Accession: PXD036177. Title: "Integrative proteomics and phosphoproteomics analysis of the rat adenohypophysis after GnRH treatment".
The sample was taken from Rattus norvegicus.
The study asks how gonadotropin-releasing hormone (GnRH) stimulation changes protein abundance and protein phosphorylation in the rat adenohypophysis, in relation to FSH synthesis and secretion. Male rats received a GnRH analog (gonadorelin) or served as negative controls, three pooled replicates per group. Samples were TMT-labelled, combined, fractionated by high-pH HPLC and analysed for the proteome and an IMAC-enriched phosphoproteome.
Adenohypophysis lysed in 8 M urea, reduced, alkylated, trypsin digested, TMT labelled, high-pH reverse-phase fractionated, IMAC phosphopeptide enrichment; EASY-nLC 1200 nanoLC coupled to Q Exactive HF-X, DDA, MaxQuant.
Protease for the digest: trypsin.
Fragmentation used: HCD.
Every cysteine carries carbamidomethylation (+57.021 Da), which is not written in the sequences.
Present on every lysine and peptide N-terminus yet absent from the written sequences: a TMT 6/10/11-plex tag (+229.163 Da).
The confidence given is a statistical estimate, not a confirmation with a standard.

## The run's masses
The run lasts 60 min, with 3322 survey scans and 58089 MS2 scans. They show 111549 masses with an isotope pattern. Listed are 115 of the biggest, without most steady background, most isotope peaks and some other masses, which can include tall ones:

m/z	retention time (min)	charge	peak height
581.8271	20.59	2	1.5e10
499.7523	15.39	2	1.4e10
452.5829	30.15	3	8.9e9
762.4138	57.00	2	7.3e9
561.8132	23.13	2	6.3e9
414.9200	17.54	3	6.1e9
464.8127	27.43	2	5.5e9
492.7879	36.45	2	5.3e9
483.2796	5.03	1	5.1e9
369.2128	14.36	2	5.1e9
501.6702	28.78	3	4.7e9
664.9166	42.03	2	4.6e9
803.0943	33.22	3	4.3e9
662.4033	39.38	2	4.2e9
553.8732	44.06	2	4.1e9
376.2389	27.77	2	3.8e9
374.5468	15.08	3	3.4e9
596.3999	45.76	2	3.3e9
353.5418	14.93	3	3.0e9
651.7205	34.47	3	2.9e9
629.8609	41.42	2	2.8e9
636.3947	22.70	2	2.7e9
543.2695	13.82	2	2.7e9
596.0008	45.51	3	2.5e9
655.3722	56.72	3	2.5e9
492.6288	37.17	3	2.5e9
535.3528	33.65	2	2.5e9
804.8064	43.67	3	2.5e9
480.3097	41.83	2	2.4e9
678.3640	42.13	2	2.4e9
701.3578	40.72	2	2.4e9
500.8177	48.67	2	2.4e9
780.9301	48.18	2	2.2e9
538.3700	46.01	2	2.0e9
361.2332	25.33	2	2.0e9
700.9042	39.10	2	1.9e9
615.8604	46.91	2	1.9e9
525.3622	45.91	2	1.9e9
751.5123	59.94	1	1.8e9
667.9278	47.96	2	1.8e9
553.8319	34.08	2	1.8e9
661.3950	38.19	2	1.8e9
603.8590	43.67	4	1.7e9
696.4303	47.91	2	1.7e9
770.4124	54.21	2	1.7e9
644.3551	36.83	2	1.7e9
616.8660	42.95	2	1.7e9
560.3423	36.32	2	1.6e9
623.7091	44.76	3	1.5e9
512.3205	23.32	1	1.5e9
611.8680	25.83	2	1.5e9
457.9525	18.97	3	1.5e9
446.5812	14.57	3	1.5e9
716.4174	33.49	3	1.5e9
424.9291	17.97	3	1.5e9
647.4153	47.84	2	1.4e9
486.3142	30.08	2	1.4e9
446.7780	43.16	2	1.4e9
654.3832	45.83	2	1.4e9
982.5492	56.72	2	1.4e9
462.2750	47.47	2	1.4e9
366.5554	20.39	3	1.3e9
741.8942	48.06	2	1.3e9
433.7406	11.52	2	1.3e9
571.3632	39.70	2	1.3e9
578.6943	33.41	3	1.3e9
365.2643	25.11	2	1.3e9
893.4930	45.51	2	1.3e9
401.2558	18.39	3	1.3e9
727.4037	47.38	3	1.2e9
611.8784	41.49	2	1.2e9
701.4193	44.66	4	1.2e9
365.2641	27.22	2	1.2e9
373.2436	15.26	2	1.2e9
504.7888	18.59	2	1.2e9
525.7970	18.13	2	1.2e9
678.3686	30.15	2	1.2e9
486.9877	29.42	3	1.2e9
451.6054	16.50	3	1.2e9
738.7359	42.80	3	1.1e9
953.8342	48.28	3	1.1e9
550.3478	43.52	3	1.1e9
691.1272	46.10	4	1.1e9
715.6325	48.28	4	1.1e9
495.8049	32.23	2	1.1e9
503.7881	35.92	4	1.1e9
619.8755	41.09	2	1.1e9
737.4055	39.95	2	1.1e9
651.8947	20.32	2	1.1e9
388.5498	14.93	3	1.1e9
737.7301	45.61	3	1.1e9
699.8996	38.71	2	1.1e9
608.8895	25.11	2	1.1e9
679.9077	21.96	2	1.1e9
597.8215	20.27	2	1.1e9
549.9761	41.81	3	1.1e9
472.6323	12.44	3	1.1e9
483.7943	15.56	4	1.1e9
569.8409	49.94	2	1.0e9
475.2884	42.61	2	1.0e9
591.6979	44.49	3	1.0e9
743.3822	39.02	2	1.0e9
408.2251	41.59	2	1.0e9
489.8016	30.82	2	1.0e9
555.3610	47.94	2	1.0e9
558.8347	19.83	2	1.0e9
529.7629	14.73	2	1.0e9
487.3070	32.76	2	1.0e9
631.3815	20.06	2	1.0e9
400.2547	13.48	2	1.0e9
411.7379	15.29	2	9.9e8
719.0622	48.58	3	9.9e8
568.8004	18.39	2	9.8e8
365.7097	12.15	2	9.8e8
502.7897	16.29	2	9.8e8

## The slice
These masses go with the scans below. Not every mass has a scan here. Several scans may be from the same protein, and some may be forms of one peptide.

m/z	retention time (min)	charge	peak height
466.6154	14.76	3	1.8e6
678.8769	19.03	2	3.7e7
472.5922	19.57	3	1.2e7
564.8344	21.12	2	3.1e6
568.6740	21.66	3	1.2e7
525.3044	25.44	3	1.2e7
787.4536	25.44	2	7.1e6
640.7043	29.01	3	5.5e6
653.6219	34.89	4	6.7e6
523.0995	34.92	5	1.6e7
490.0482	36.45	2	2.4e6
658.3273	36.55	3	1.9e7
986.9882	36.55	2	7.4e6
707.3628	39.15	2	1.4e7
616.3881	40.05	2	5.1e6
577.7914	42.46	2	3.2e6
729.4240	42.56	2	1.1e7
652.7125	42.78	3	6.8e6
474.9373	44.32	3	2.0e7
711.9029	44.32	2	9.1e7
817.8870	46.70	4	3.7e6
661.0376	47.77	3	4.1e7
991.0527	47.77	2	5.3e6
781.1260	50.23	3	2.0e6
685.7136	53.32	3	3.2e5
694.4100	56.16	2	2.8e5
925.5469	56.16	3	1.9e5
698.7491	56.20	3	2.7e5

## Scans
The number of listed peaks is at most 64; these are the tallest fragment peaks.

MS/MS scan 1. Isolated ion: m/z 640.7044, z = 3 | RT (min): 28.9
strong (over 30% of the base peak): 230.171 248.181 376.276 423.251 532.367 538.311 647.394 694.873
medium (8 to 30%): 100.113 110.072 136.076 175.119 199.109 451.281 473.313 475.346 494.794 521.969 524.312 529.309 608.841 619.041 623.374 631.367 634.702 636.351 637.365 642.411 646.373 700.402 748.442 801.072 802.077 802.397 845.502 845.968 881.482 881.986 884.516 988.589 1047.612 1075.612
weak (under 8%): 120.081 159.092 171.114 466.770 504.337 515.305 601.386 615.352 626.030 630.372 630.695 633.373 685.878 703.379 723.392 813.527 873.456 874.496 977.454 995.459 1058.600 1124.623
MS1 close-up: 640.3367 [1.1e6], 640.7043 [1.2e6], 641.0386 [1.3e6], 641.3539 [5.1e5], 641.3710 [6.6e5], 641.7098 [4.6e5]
What each peak is: -
Assignment: no reliable match

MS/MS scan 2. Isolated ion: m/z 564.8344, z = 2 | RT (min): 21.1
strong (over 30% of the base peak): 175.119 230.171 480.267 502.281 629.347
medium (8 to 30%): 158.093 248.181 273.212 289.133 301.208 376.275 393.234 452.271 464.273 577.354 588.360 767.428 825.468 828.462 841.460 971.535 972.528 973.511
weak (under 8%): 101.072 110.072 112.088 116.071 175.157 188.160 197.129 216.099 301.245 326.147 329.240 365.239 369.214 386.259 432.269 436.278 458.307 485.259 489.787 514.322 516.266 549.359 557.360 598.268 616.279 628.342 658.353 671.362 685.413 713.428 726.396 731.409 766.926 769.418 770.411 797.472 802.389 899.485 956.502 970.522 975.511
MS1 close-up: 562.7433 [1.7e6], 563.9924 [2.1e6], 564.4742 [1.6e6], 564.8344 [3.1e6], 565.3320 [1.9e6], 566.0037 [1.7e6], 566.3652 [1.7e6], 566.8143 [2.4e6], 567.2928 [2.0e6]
What each peak is:
y1 +R 175.12
y4 +VAI 458.31
y7 +SGE 731.41
y8 +P 828.46
b1 +A 301.21
b5 671.36
b6 +V 770.41
b7 +A 841.46
y1-NH3 158.09
a1 273.21
R-NH3 immonium 112.09
tag ion 230.17
Assignment: APSGEVAIR
Confidence: 99%
From: Copine 3 (Cpne3, D3ZLA3)
Looks chimeric with: VGQDPVMR, 2+, precursor 565.82. Ions: b2 386.26, y4 502.28, b3 514.32, b4 629.35, b5 726.40, y7 802.39, b6 825.47

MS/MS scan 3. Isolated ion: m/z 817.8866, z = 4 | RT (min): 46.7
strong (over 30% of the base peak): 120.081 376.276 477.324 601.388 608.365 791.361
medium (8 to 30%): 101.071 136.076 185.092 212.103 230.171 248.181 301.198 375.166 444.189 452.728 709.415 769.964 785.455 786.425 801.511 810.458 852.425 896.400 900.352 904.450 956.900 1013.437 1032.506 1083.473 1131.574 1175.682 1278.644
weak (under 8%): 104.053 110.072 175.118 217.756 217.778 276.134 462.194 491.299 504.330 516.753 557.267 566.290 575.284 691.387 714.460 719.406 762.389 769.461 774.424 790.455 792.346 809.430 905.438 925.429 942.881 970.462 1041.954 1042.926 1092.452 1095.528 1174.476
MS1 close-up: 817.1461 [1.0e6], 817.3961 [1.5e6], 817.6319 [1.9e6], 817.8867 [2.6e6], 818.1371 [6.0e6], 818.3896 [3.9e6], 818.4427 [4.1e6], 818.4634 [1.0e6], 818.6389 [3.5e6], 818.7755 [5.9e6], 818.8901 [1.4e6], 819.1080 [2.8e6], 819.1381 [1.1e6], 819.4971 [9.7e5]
What each peak is:
y1 +K 376.28
y2 +T 477.32
y3 +M 608.37
y4 +T 709.42
y5 +T 810.46
b5 896.40
b7 +YD 1174.48
b13++ 900.35
b14++ +L 956.90
b15++ +I 1013.44
b16++ +G 1041.95
b17-H2O++ 1083.47
int(FQ) 276.13
Q immonium 101.07
M immonium 104.05
H immonium 110.07
F immonium 120.08
Y immonium 136.08
tag ion 230.17
Assignment: VECYDYDNDGSHDLIGTFQTTMTK
Confidence: 99%
From: Copine 3 (Cpne3, D3ZLA3)
Looks chimeric with: ETDTDIQVFPNYSIPQK, 3+, precursor 818.44. Ions: y2 504.33, b3 575.28, y3 601.39, b5 791.36, b6 904.45, b7 1032.51, b8 1131.57, b9 1278.64

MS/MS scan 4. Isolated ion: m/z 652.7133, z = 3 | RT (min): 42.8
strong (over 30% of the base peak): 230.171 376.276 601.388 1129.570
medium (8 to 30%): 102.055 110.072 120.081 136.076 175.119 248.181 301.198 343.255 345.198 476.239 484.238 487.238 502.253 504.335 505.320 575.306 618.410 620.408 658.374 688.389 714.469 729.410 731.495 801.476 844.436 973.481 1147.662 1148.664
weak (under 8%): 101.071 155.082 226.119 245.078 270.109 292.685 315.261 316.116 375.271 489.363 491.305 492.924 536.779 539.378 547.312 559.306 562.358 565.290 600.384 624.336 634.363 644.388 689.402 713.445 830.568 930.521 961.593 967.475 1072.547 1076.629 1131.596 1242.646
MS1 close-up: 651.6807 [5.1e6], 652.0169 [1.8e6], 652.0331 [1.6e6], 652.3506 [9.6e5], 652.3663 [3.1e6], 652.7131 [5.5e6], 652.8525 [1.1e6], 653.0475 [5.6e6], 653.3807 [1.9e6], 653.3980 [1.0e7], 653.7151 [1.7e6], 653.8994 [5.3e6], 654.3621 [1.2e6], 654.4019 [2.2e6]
What each peak is:
y1 +K 376.28
y2 +Q 504.34
y3 +P 601.39
y3++ 301.20
y4 +L 714.47
b3 +QNS 559.31
b4 +V 658.37
b5 +A 729.41
b6 +D 844.44
b7 +E 973.48
b8 +V 1072.55
b9 +G 1129.57
b10 +L 1242.65
y3-NH3++ 292.69
int(PQ) 226.12
int(DE) 245.08
int(ADE) 316.12
Q immonium 101.07
E immonium 102.06
tag ion 230.17
Assignment: QNSVADEVGLLPQK
Confidence: 99%
From: Similar to SUN2 (Predicted), isoform CRA_a (Sun2, A6HST7)
Looks chimeric with: DMVILEK, 2+, precursor 653.40. Ions: b2 476.24, y2 505.32, b3 575.31, b4 688.39, b5 801.48, b6 930.52, y6 961.59

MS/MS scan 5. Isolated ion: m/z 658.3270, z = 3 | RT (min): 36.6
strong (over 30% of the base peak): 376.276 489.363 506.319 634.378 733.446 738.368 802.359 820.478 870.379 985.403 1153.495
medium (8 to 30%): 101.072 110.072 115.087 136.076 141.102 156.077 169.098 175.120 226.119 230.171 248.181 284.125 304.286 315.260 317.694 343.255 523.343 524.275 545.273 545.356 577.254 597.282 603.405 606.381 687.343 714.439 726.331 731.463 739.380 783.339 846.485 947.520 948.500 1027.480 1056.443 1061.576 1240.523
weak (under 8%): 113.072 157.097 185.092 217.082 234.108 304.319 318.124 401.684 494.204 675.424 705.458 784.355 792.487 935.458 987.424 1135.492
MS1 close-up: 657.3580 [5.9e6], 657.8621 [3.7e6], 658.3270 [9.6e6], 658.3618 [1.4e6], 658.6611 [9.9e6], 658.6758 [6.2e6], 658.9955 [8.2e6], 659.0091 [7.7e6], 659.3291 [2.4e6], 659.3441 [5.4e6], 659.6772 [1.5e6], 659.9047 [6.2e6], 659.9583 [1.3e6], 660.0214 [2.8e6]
What each peak is:
y1 +R 175.12
y4 +YVC 597.28
y5 +E 726.33
y6 +G 783.34
y7 +S 870.38
y8 +D 985.40
y9 +A 1056.44
y10 +P 1153.50
y10++ 577.25
y11 +S 1240.52
b1 +L 343.26
b2 +Y 506.32
b3 +Q 634.38
b4 +V 733.45
b5 +S 820.48
y2-NH3 318.12
y10-H2O 1135.49
a1 315.26
a3 606.38
a5 792.49
int(PA-CO) 141.10
int(SP-CO) 157.10
int(PA) 169.10
int(SP) 185.09
int(PAD) 284.13
Q immonium 101.07
Y immonium 136.08
tag ion 230.17
Assignment: LYQVSPADSGEYVCR
Confidence: 99%
From: Basement membrane-specific heparan sulfate proteoglycan core protein (Hspg2, A0A8I6ASH2)

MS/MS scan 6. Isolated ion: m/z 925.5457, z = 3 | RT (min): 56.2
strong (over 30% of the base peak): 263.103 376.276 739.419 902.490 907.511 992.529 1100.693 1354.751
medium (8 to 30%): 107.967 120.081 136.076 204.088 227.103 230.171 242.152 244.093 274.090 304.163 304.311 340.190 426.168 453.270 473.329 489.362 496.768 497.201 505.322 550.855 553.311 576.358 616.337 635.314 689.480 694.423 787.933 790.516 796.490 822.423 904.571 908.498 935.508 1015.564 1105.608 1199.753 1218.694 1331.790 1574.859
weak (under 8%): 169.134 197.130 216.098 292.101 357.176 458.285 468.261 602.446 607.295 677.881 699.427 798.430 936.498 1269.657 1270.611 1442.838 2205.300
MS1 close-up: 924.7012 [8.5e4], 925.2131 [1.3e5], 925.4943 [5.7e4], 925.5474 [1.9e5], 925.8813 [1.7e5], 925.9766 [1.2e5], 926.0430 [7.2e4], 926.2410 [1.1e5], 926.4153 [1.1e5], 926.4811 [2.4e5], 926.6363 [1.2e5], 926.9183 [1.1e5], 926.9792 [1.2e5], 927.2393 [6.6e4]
What each peak is:
y1 +K 376.28
y2 +I 489.36
y3 +L 602.45
y4 +S 689.48
y5 +T 790.52
y6 +N 904.57
y8 +PV 1100.69
y8++ 550.86
y9 +V 1199.75
y11 +NE 1442.84
b2 +EV 458.29
b6 822.42
b7 +I 935.51
b8 +G 992.53
b9 +L 1105.61
b10 +L 1218.69
b11 +L 1331.79
b13 +NE 1574.86
a7 907.51
int(LNE) 357.18
Y immonium 136.08
tag ion 230.17
Assignment: EVGYSGIGLLLNEVPVNTSLIK with an M+1 precursor
Confidence: 99%
From: Neurobeachin-like 1 (Nbeal1, A0A8I6AQT8)

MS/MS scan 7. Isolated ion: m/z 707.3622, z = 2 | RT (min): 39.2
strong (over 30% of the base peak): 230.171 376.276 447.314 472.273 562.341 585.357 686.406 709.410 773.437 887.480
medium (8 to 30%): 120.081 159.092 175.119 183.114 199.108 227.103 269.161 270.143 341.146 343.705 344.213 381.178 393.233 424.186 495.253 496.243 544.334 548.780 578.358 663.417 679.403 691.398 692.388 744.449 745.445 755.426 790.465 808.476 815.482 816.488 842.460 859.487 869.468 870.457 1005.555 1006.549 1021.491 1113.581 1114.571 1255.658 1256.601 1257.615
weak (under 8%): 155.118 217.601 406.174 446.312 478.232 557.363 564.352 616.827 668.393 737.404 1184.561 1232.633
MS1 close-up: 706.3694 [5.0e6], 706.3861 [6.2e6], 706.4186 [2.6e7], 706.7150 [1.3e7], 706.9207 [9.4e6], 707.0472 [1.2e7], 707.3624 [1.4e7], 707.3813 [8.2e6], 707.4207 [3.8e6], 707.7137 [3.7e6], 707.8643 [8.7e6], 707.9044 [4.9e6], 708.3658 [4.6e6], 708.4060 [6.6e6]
What each peak is:
y1 +R 175.12
y9 1021.49
b1 +Y 393.23
b5 737.40
a5 709.41
W immonium 159.09
tag ion 230.17
Assignment: YGLSSMQGWR
Confidence: 90%
From: Protein phosphatase 1A (Ppm1a, P20650) (or a close relative)

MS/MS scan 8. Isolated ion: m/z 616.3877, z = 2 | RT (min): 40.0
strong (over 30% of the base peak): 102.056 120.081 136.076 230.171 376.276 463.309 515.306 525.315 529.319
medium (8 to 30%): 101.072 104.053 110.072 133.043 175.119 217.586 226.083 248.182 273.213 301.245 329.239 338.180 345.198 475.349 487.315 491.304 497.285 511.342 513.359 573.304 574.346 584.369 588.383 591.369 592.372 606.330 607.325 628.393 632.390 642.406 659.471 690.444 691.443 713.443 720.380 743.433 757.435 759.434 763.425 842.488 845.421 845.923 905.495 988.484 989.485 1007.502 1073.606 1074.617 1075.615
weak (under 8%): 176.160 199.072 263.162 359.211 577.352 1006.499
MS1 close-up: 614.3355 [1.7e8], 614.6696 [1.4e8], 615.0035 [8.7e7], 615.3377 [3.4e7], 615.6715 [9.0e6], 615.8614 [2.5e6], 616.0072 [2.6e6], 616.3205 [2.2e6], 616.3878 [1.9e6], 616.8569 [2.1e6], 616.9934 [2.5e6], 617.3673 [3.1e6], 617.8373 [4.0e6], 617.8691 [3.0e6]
What each peak is:
y1 +K 376.28
y2 +V 475.35
y4 +LA 659.47
b1 +D 345.20
b3 +LD 573.30
b5 +LA 757.44
tag ion 230.17
Assignment: DLDLAVK
Confidence: 90%
From: Tetratricopeptide repeat protein 38 (Ttc38, D4ACL2)

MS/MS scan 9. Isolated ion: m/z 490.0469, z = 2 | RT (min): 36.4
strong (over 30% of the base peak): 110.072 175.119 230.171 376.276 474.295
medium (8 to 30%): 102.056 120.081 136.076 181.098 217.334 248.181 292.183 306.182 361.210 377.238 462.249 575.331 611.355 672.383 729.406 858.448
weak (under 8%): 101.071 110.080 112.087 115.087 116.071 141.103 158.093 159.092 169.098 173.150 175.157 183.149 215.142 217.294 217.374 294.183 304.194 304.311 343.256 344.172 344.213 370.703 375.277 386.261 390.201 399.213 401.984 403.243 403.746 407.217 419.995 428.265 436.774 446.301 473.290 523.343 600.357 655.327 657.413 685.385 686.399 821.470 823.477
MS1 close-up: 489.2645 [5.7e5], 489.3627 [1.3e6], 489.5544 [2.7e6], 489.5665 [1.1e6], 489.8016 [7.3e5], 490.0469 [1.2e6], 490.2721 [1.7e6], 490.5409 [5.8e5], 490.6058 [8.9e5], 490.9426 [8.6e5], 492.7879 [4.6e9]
What each peak is: -
Assignment: no peptide assigned
Seems to contain ions of: MIHEGPLTWR, 3+, precursor 490.27. Ions: y1 175.12, y3 462.25, b2 474.30, y4 575.33, b3 611.36, y5 672.38, y6 729.41, y7 858.45

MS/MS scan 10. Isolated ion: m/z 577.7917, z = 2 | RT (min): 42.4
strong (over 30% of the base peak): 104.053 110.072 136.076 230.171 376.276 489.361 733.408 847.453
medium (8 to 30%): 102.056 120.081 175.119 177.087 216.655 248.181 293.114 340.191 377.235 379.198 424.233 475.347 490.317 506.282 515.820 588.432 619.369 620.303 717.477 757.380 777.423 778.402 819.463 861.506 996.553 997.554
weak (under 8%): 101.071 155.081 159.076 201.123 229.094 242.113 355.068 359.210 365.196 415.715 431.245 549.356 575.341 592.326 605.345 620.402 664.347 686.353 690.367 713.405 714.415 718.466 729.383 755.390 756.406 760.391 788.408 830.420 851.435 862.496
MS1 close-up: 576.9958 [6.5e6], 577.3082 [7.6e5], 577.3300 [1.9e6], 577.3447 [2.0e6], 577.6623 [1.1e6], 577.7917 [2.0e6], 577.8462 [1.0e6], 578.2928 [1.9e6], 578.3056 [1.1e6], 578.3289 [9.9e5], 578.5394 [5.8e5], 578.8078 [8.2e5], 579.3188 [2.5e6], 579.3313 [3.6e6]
What each peak is:
y2 +SA 177.09
b1 +E 359.21
b2 +F 506.28
b3 +L 619.37
b4 +N 733.41
b5 +N 847.45
y2-H2O 159.08
b5-NH3 830.42
a5 819.46
E immonium 102.06
M immonium 104.05
F immonium 120.08
tag ion 230.17
Assignment: EFLNNMSA
Confidence: 98%
From: Lysophospholipase D GDPD1 (Gdpd1, Q0VGK4)

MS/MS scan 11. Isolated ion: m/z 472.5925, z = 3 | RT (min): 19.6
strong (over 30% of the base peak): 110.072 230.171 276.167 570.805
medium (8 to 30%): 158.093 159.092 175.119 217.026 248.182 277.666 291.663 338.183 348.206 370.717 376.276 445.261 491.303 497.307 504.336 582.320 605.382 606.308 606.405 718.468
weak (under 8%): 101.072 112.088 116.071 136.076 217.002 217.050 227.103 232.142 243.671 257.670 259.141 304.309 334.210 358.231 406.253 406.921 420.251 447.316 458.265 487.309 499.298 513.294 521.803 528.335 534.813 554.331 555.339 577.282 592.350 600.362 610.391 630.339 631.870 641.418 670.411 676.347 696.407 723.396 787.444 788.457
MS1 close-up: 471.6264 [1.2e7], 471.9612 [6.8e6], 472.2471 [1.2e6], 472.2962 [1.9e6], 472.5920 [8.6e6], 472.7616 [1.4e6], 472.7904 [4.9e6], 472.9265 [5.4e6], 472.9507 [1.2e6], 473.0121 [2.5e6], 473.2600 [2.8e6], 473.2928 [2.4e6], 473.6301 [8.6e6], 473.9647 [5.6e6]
What each peak is:
y1 +R 175.12
y2 +T 276.17
y5 +VWD 676.35
b2++ +RQ 257.67
b4++ +PE 370.72
b5++ +V 420.25
b6++ +W 513.29
b7++ +D 570.81
y1-NH3 158.09
y2-NH3 259.14
b2-NH3 497.31
b4-NH3 723.40
Q immonium 101.07
R-NH3 immonium 112.09
W immonium 159.09
tag ion 230.17
Assignment: RQPEVWDTR
Confidence: 99%
From: Similar to SUN2 (Predicted), isoform CRA_a (Sun2, A6HST7)

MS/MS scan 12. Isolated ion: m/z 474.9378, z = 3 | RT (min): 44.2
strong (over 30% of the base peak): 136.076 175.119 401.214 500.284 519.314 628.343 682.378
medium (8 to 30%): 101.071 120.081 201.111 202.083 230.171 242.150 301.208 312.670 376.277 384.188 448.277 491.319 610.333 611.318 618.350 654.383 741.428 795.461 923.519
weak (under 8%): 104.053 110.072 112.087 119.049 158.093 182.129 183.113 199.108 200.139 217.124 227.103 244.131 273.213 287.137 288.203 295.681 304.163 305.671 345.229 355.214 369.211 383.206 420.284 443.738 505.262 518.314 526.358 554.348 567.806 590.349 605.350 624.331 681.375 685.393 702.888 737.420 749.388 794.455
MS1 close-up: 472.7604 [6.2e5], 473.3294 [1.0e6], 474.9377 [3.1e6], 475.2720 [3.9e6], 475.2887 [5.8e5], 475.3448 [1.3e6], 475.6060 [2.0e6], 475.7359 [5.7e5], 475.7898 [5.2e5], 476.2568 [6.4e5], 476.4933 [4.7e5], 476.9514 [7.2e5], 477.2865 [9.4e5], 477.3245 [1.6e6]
What each peak is:
y1 +R 175.12
y2 +E 304.16
y3 +P 401.21
y3++ 201.11
y4 +V 500.28
y5 +Q 628.34
y6 +L 741.43
b1 +A 301.21
b2 +F 448.28
b3 +A 519.31
b4 +Y 682.38
b5 +L 795.46
b6 +Q 923.52
y1-NH3 158.09
y2-NH3 287.14
y3-H2O 383.21
y3-NH3 384.19
y5-H2O 610.33
y5-NH3 611.32
y5-H2O++ 305.67
a1 273.21
a2 420.28
a3 491.32
a4 654.38
int(PE-CO) 199.11
int(PE) 227.10
int(LQ) 242.15
Q immonium 101.07
R-NH3 immonium 112.09
F immonium 120.08
Y immonium 136.08
tag ion 230.17
Assignment: AFAYLQVPER
Confidence: 99%
From: Basement membrane-specific heparan sulfate proteoglycan core protein (Hspg2, A0A8I6ASH2)

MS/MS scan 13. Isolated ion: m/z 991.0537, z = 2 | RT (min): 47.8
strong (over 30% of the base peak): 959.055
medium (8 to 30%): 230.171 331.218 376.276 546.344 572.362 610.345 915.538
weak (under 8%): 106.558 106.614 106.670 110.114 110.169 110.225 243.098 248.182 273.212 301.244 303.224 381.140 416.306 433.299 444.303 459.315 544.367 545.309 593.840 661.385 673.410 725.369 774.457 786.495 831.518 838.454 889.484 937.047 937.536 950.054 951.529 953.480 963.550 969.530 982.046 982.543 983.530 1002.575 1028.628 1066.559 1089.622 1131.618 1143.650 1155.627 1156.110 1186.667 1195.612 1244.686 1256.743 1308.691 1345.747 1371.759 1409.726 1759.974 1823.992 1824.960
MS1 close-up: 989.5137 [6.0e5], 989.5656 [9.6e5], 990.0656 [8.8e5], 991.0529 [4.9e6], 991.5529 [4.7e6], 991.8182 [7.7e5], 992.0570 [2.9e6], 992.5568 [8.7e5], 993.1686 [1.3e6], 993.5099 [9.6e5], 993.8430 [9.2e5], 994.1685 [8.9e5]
What each peak is:
y1 +K 376.28
y3 +SM(ox) 610.35
y4 +D 725.37
y5 +L 838.45
y6 +D 953.48
y7 +I 1066.56
y8 +E 1195.61
y9 +L 1308.69
b1 +T 331.22
b2 +L 444.30
b3 +Q 572.36
b4 +T 673.41
b5 +L 786.50
b6 +E 915.54
b7 +I 1028.63
b8 +D 1143.65
b9 +L 1256.74
b10 +D 1371.76
y2-CH4SO 459.32
y3-CH4SO 546.34
y5-CH4SO 774.46
y6-CH4SO 889.48
y7-CH4SO 1002.58
y8-CH4SO 1131.62
y10-CH4SO 1345.75
a1 303.22
a2 416.31
a3 544.37
precursor-CH4SO++ 959.06
precursor-H2O++ 982.05
precursor-NH3++ 982.54
tag ion 230.17
Assignment: TLQTLEIDLDSM(ox)K
Confidence: 99%
From: Keratin, type I cytoskeletal 18 (Krt18, Q5BJY9) (or a close relative)

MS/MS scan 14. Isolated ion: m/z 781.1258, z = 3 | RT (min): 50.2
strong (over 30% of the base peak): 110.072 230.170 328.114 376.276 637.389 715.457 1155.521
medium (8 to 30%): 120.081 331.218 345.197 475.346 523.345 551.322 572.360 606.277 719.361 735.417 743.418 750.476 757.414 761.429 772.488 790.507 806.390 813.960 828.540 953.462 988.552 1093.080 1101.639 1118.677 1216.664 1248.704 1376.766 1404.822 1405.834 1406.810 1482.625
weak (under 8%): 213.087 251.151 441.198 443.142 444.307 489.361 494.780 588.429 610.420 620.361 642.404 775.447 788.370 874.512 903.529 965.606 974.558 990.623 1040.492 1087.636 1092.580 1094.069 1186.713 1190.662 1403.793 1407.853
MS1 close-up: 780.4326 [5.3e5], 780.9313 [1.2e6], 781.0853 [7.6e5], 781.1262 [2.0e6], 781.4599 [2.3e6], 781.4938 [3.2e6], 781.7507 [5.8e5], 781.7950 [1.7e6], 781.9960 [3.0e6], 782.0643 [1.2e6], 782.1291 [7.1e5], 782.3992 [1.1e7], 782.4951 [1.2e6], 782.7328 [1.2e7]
What each peak is:
y1 +K 376.28
y2 +L 489.36
y4 +PE 715.46
y5 +L 828.54
y6 +H 965.61
b1 +T 331.22
b5 761.43
b6 +L 874.51
b7 +N 988.55
b8 +L 1101.64
b9 +F 1248.70
b10 +Q 1376.77
b11++ +H 757.41
b12++ +L 813.96
b5-H2O 743.42
precursor-NH3+++ 775.45
H immonium 110.07
F immonium 120.08
tag ion 230.17
Assignment: TEISTLNLFQHLPELK
Confidence: 99%
From: Neurobeachin-like 1 (Nbeal1, A0A8I6AQT8)

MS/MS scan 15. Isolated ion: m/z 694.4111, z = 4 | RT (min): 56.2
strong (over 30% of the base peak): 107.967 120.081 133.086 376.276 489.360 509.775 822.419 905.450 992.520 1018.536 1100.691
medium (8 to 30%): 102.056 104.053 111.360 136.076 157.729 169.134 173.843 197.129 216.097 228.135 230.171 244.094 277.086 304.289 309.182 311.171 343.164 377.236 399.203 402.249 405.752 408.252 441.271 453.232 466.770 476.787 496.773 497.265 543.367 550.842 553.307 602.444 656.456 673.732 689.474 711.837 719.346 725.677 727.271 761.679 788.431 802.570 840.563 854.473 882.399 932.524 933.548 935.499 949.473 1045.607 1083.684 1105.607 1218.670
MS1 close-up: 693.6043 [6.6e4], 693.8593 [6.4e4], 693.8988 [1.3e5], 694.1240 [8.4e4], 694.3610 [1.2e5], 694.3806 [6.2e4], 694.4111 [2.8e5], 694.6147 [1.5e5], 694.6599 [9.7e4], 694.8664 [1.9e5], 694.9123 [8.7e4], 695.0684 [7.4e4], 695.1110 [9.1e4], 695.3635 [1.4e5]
What each peak is:
y1 +K 376.28
y2 +I 489.36
y3 +L 602.44
y4 +S 689.47
y8 1100.69
y8++ 550.84
b6 822.42
b7 +I 935.50
b8 +G 992.52
b9 +L 1105.61
b10 +L 1218.67
int(GIG) 228.14
int(PVN) 311.17
E immonium 102.06
Y immonium 136.08
tag ion 230.17
Assignment: EVGYSGIGLLLNEVPVNTSLIK with an M+1 precursor
Confidence: 90%
From: Neurobeachin-like 1 (Nbeal1, A0A8I6AQT8)

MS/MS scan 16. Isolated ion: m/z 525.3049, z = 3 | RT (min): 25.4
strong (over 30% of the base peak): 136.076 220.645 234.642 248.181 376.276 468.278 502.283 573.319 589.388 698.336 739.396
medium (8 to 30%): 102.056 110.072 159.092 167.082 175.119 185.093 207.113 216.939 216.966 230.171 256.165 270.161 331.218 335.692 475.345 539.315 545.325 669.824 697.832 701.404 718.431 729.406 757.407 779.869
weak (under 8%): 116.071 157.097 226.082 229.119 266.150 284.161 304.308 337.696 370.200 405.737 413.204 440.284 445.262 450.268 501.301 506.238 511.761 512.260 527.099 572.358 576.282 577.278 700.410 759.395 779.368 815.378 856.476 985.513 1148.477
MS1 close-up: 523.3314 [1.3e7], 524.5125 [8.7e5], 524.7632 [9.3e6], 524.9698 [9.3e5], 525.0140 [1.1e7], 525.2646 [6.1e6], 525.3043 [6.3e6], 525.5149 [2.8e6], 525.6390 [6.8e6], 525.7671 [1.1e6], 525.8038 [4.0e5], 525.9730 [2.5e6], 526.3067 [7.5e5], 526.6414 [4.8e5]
What each peak is:
y1 +K 376.28
y2 +V 475.35
y3 +N 589.39
y4 +E 718.43
y7++ +PSV 501.30
b3 +GSA 445.26
b4 +G 502.28
b5 +A 573.32
b7 +PS 757.41
b8 +V 856.48
b9 +E 985.51
y3-NH3 572.36
y4-NH3 701.40
b7-H2O 739.40
a5 545.33
a7 729.41
int(PSV-H2O) 266.15
int(PSV) 284.16
int(PSVE) 413.20
E immonium 102.06
tag ion 230.17
Assignment: GSAGAPSVENVK
Confidence: 99%
From: Protein phosphatase 1A (Ppm1a, P20650)

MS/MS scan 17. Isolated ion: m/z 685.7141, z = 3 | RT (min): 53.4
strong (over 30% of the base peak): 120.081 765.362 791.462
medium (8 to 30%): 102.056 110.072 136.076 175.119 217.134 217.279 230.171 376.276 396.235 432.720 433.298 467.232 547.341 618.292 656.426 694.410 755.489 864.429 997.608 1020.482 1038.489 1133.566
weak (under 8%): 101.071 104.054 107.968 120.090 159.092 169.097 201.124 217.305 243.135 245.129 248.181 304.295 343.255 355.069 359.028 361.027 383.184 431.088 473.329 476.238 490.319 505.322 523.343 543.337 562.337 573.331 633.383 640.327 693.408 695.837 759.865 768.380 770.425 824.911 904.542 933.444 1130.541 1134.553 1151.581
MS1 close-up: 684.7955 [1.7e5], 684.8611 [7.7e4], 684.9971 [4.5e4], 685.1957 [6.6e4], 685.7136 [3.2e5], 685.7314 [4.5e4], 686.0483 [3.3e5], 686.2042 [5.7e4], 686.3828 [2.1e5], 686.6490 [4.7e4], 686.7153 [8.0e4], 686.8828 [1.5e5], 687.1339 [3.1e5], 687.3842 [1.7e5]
What each peak is:
y1 +K 376.28
y2 +N 490.32
y3 +G 547.34
y4 +F 694.41
y5 +P 791.46
y5++ 396.24
y6 +L 904.54
b4 618.29
b5 +F 765.36
b6 +V 864.43
b8 +SS 1038.49
b9 +L 1151.58
b7-H2O 933.44
b8-H2O 1020.48
b9-H2O 1133.57
int(SL) 201.12
int(PF-CO) 217.13
int(PF) 245.13
F immonium 120.08
tag ion 230.17
Assignment: DASDFVSSLLPFGNK
Confidence: 99%
From: Rho GTPase activating protein 6 (Arhgap6, A0A8I6AAE4)

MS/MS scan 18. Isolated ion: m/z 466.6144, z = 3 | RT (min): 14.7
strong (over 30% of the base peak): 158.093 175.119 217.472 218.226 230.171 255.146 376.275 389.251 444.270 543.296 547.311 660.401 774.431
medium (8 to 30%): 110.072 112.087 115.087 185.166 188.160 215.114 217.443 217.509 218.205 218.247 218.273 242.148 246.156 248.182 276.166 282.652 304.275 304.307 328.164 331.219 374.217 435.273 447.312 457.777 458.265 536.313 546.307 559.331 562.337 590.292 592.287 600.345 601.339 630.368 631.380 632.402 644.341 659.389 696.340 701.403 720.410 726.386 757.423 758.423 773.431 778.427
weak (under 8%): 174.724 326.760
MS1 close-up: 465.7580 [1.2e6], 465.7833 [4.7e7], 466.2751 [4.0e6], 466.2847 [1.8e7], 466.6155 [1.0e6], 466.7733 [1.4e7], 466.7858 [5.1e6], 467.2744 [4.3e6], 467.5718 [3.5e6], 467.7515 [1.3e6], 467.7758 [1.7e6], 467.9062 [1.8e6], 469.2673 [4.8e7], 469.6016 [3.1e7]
What each peak is: -
Assignment: not identified

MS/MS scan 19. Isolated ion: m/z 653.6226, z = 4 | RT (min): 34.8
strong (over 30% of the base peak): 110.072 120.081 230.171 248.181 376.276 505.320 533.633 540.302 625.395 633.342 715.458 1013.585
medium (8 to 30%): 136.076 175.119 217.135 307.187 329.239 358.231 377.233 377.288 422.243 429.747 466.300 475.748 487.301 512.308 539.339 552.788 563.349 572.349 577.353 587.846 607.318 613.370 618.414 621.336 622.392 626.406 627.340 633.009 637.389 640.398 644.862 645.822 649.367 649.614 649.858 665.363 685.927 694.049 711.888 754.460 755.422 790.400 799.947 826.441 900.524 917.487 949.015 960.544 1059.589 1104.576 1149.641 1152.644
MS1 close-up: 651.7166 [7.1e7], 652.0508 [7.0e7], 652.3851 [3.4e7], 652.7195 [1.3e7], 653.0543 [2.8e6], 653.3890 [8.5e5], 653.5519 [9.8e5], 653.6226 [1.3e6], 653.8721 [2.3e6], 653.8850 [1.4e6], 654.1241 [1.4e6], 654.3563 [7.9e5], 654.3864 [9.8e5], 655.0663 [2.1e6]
What each peak is:
y1 +K 376.28
y2 +E 505.32
y3 +L 618.41
y4 +P 715.46
y4++ 358.23
y7 +PSN 1013.59
y8++ +K 685.93
y9++ +H 754.46
b1 +V 329.24
b2 +H 466.30
b3 +F 613.37
b3++ 307.19
b7 1104.58
b7++ 552.79
b9++ +HK 799.95
b9+++ 533.63
b12++ +PSN 949.02
b12+++ 633.01
b13+++ +P 665.36
y2-H2O 487.30
b5-H2O++ 422.24
precursor-NH3++++ 649.37
H immonium 110.07
F immonium 120.08
tag ion 230.17
b12+++ 13C 633.34
precursor-NH3++++ 13C 649.61
Assignment: VHFFTQDHKPSNPLEK
Confidence: 99%
From: Protein phosphatase 1A (Ppm1a, P20650)

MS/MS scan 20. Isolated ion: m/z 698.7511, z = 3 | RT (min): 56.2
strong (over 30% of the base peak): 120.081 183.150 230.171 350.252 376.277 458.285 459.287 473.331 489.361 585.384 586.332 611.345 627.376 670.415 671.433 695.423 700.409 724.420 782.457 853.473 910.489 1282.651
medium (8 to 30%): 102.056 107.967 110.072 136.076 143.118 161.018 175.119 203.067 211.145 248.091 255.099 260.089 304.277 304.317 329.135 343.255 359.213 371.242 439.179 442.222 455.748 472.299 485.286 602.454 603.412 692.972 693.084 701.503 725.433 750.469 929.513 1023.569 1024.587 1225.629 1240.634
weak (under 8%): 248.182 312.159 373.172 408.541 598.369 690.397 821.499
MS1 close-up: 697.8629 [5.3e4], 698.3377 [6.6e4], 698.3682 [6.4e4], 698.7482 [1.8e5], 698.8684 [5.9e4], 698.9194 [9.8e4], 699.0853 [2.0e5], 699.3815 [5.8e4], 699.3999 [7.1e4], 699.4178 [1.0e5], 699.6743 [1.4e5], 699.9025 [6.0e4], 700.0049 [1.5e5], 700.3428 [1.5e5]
What each peak is:
y1 +K 376.28
y2 +L 489.36
y3 +L 602.45
y4++ +P 350.25
b3 +SFF 611.35
b4 +I 724.42
b5 +E 853.47
b6 +G 910.49
b7 +I 1023.57
b9 +SD 1225.63
b10 +G 1282.65
precursor-NH3+++ 693.08
int(SDG) 260.09
int(GISD) 373.17
E immonium 102.06
F immonium 120.08
tag ion 230.17
Assignment: SFFIEGISDGIPLLK
Confidence: 99%
From: Neurobeachin-like 1 (Nbeal1, A0A8I6AQT8)

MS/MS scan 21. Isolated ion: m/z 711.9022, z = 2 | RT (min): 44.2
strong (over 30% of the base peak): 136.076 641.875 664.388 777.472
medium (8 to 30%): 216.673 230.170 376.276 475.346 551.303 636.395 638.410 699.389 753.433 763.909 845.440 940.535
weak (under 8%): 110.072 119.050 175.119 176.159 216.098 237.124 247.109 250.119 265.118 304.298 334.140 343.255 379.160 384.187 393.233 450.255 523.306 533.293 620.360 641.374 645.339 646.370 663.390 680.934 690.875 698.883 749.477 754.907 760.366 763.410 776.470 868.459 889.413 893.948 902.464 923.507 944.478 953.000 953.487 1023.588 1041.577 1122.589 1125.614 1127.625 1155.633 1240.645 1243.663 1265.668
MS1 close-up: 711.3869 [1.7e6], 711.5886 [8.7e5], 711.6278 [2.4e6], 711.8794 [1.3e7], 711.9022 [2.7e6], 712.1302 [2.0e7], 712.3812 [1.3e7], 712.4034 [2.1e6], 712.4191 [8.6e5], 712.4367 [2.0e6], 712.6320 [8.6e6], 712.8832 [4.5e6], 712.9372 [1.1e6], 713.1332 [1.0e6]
What each peak is:
y1 +R 175.12
y9 1122.59
b6 923.51
y3-NH3 384.19
Y immonium 136.08
tag ion 230.17
Assignment: AFAYLQVPER
Confidence: 55%
From: Basement membrane-specific heparan sulfate proteoglycan core protein (Hspg2, A0A8I6ASH2), if the peptide is right

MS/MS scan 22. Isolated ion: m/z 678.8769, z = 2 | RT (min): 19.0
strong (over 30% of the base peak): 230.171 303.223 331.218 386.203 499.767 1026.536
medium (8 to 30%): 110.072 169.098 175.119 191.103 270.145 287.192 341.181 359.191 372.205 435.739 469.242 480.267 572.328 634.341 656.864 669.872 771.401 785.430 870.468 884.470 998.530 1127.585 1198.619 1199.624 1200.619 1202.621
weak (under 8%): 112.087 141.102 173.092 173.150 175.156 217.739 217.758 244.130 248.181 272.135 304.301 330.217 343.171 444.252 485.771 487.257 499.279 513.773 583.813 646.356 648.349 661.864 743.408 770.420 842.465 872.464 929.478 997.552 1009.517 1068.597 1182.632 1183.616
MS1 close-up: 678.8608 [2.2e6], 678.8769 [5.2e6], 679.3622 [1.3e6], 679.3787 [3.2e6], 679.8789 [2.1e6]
What each peak is:
y1 +R 175.12
y7 785.43
y8 +S 872.46
y9 +G 929.48
y10 +P 1026.54
y10++ 513.77
b1 +T 331.22
b4 +PGS 572.33
b6 +PT 770.42
b7 +N 884.47
b8 +L 997.55
b9 +A 1068.60
b10 +N 1182.63
y2-NH3 272.14
y3-NH3 343.17
y10-NH3 1009.52
a1 303.22
precursor-H2O++ 669.87
R-NH3 immonium 112.09
tag ion 230.17
Assignment: TPGSPTNLANR
Confidence: 99%
From: Basement membrane-specific heparan sulfate proteoglycan core protein (Hspg2, A0A8I6ASH2)

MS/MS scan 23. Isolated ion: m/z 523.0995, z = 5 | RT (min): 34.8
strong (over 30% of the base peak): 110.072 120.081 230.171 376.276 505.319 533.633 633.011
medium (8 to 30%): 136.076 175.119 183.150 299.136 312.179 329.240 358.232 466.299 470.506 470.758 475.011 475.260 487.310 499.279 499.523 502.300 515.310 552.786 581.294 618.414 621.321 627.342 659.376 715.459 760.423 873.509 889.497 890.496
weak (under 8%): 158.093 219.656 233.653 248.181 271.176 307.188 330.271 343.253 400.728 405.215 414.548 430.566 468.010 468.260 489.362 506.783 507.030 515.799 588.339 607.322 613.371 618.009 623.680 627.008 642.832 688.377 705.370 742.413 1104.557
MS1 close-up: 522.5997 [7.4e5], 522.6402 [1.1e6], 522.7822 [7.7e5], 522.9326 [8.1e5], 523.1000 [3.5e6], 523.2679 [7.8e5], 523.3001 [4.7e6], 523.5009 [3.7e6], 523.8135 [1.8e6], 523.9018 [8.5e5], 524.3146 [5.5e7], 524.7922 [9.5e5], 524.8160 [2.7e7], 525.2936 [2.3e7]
Same neutral mass as scan 19, in a different charge state and at about the same time. The peaks in common include that scan's b7, b7++, b9+++, b12+++, y1, y2, y4 and y4++.
What each peak is:
y1 +K 376.28
y2 +E 505.32
y4 +PL 715.46
y4++ 358.23
y12+++ 618.01
b1 +V 329.24
b2 +H 466.30
b2++ 233.65
b3 +F 613.37
b3++ 307.19
b7 1104.56
b7++ 552.79
b8++ +H 621.32
b8+++ 414.55
b9+++ +K 533.63
b12+++ +PSN 633.01
y2-H2O 487.31
int(PSN) 299.14
H immonium 110.07
F immonium 120.08
tag ion 230.17
Assignment: VHFFTQDHKPSNPLEK
Confidence: 99%
From: Protein phosphatase 1A (Ppm1a, P20650)

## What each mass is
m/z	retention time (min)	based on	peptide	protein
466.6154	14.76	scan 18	not assigned	-
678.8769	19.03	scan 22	TPGSPTNLANR	Hspg2
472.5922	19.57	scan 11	RQPEVWDTR	Sun2
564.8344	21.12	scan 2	APSGEVAIR	Cpne3
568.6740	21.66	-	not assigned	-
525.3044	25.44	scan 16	GSAGAPSVENVK	Ppm1a
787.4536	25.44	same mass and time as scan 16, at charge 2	GSAGAPSVENVK	Ppm1a
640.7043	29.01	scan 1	not assigned	-
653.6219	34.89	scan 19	VHFFTQDHKPSNPLEK	Ppm1a
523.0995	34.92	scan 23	VHFFTQDHKPSNPLEK	Ppm1a
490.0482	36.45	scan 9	not assigned	-
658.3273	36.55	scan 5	LYQVSPADSGEYVCR	Hspg2
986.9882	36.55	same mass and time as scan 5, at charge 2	LYQVSPADSGEYVCR	Hspg2
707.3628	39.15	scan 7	YGLSSMQGWR	Ppm1a (or a close relative)
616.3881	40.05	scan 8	DLDLAVK	Ttc38
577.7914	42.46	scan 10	EFLNNMSA	Gdpd1
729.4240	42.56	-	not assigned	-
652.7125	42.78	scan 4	QNSVADEVGLLPQK	Sun2
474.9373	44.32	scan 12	AFAYLQVPER	Hspg2
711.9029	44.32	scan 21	AFAYLQVPER (uncertain)	Hspg2, if the peptide is right
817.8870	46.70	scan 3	VECYDYDNDGSHDLIGTFQTTMTK	Cpne3
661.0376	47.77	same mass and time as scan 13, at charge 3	TLQTLEIDLDSM(ox)K	Krt18 (or a close relative)
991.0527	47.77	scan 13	TLQTLEIDLDSM(ox)K	Krt18 (or a close relative)
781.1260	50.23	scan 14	TEISTLNLFQHLPELK	Nbeal1
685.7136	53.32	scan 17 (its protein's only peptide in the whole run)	DASDFVSSLLPFGNK	Arhgap6 (rests on one peptide)
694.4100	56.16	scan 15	EVGYSGIGLLLNEVPVNTSLIK with an M+1 precursor	Nbeal1
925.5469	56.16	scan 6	EVGYSGIGLLLNEVPVNTSLIK with an M+1 precursor	Nbeal1
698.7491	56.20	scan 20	SFFIEGISDGIPLLK	Nbeal1

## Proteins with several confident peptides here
- Scans 2 and 3: 2 peptides of Copine 3 (Cpne3, D3ZLA3). These scans cover residues 307-330 and 571-579 of its 628 residues.
- Scans 4 and 11: 2 peptides of Similar to SUN2 (Predicted), isoform CRA_a (Sun2, A6HST7). These scans cover residues 269-277 and 445-458 of its 730 residues.
- Scans 5, 12 and 22: 3 peptides of Basement membrane-specific heparan sulfate proteoglycan core protein (Hspg2, A0A8I6ASH2). These scans cover residues 2779-2793, 3649-3658 and 3706-3716 of its 4387 residues. Scan 21 may belong here too.
- Scans 6, 14, 15 and 20: 3 peptides of Neurobeachin-like 1 (Nbeal1, A0A8I6AQT8). These scans cover residues 1211-1232 and 2320-2350 of its 2717 residues.
- Scans 7, 16, 19 and 23: 3 peptides of Protein phosphatase 1A (Ppm1a, P20650). These scans cover residues 24-33, 87-98 and 157-172 of its 382 residues. 1 of the peptides could also come from a close relative.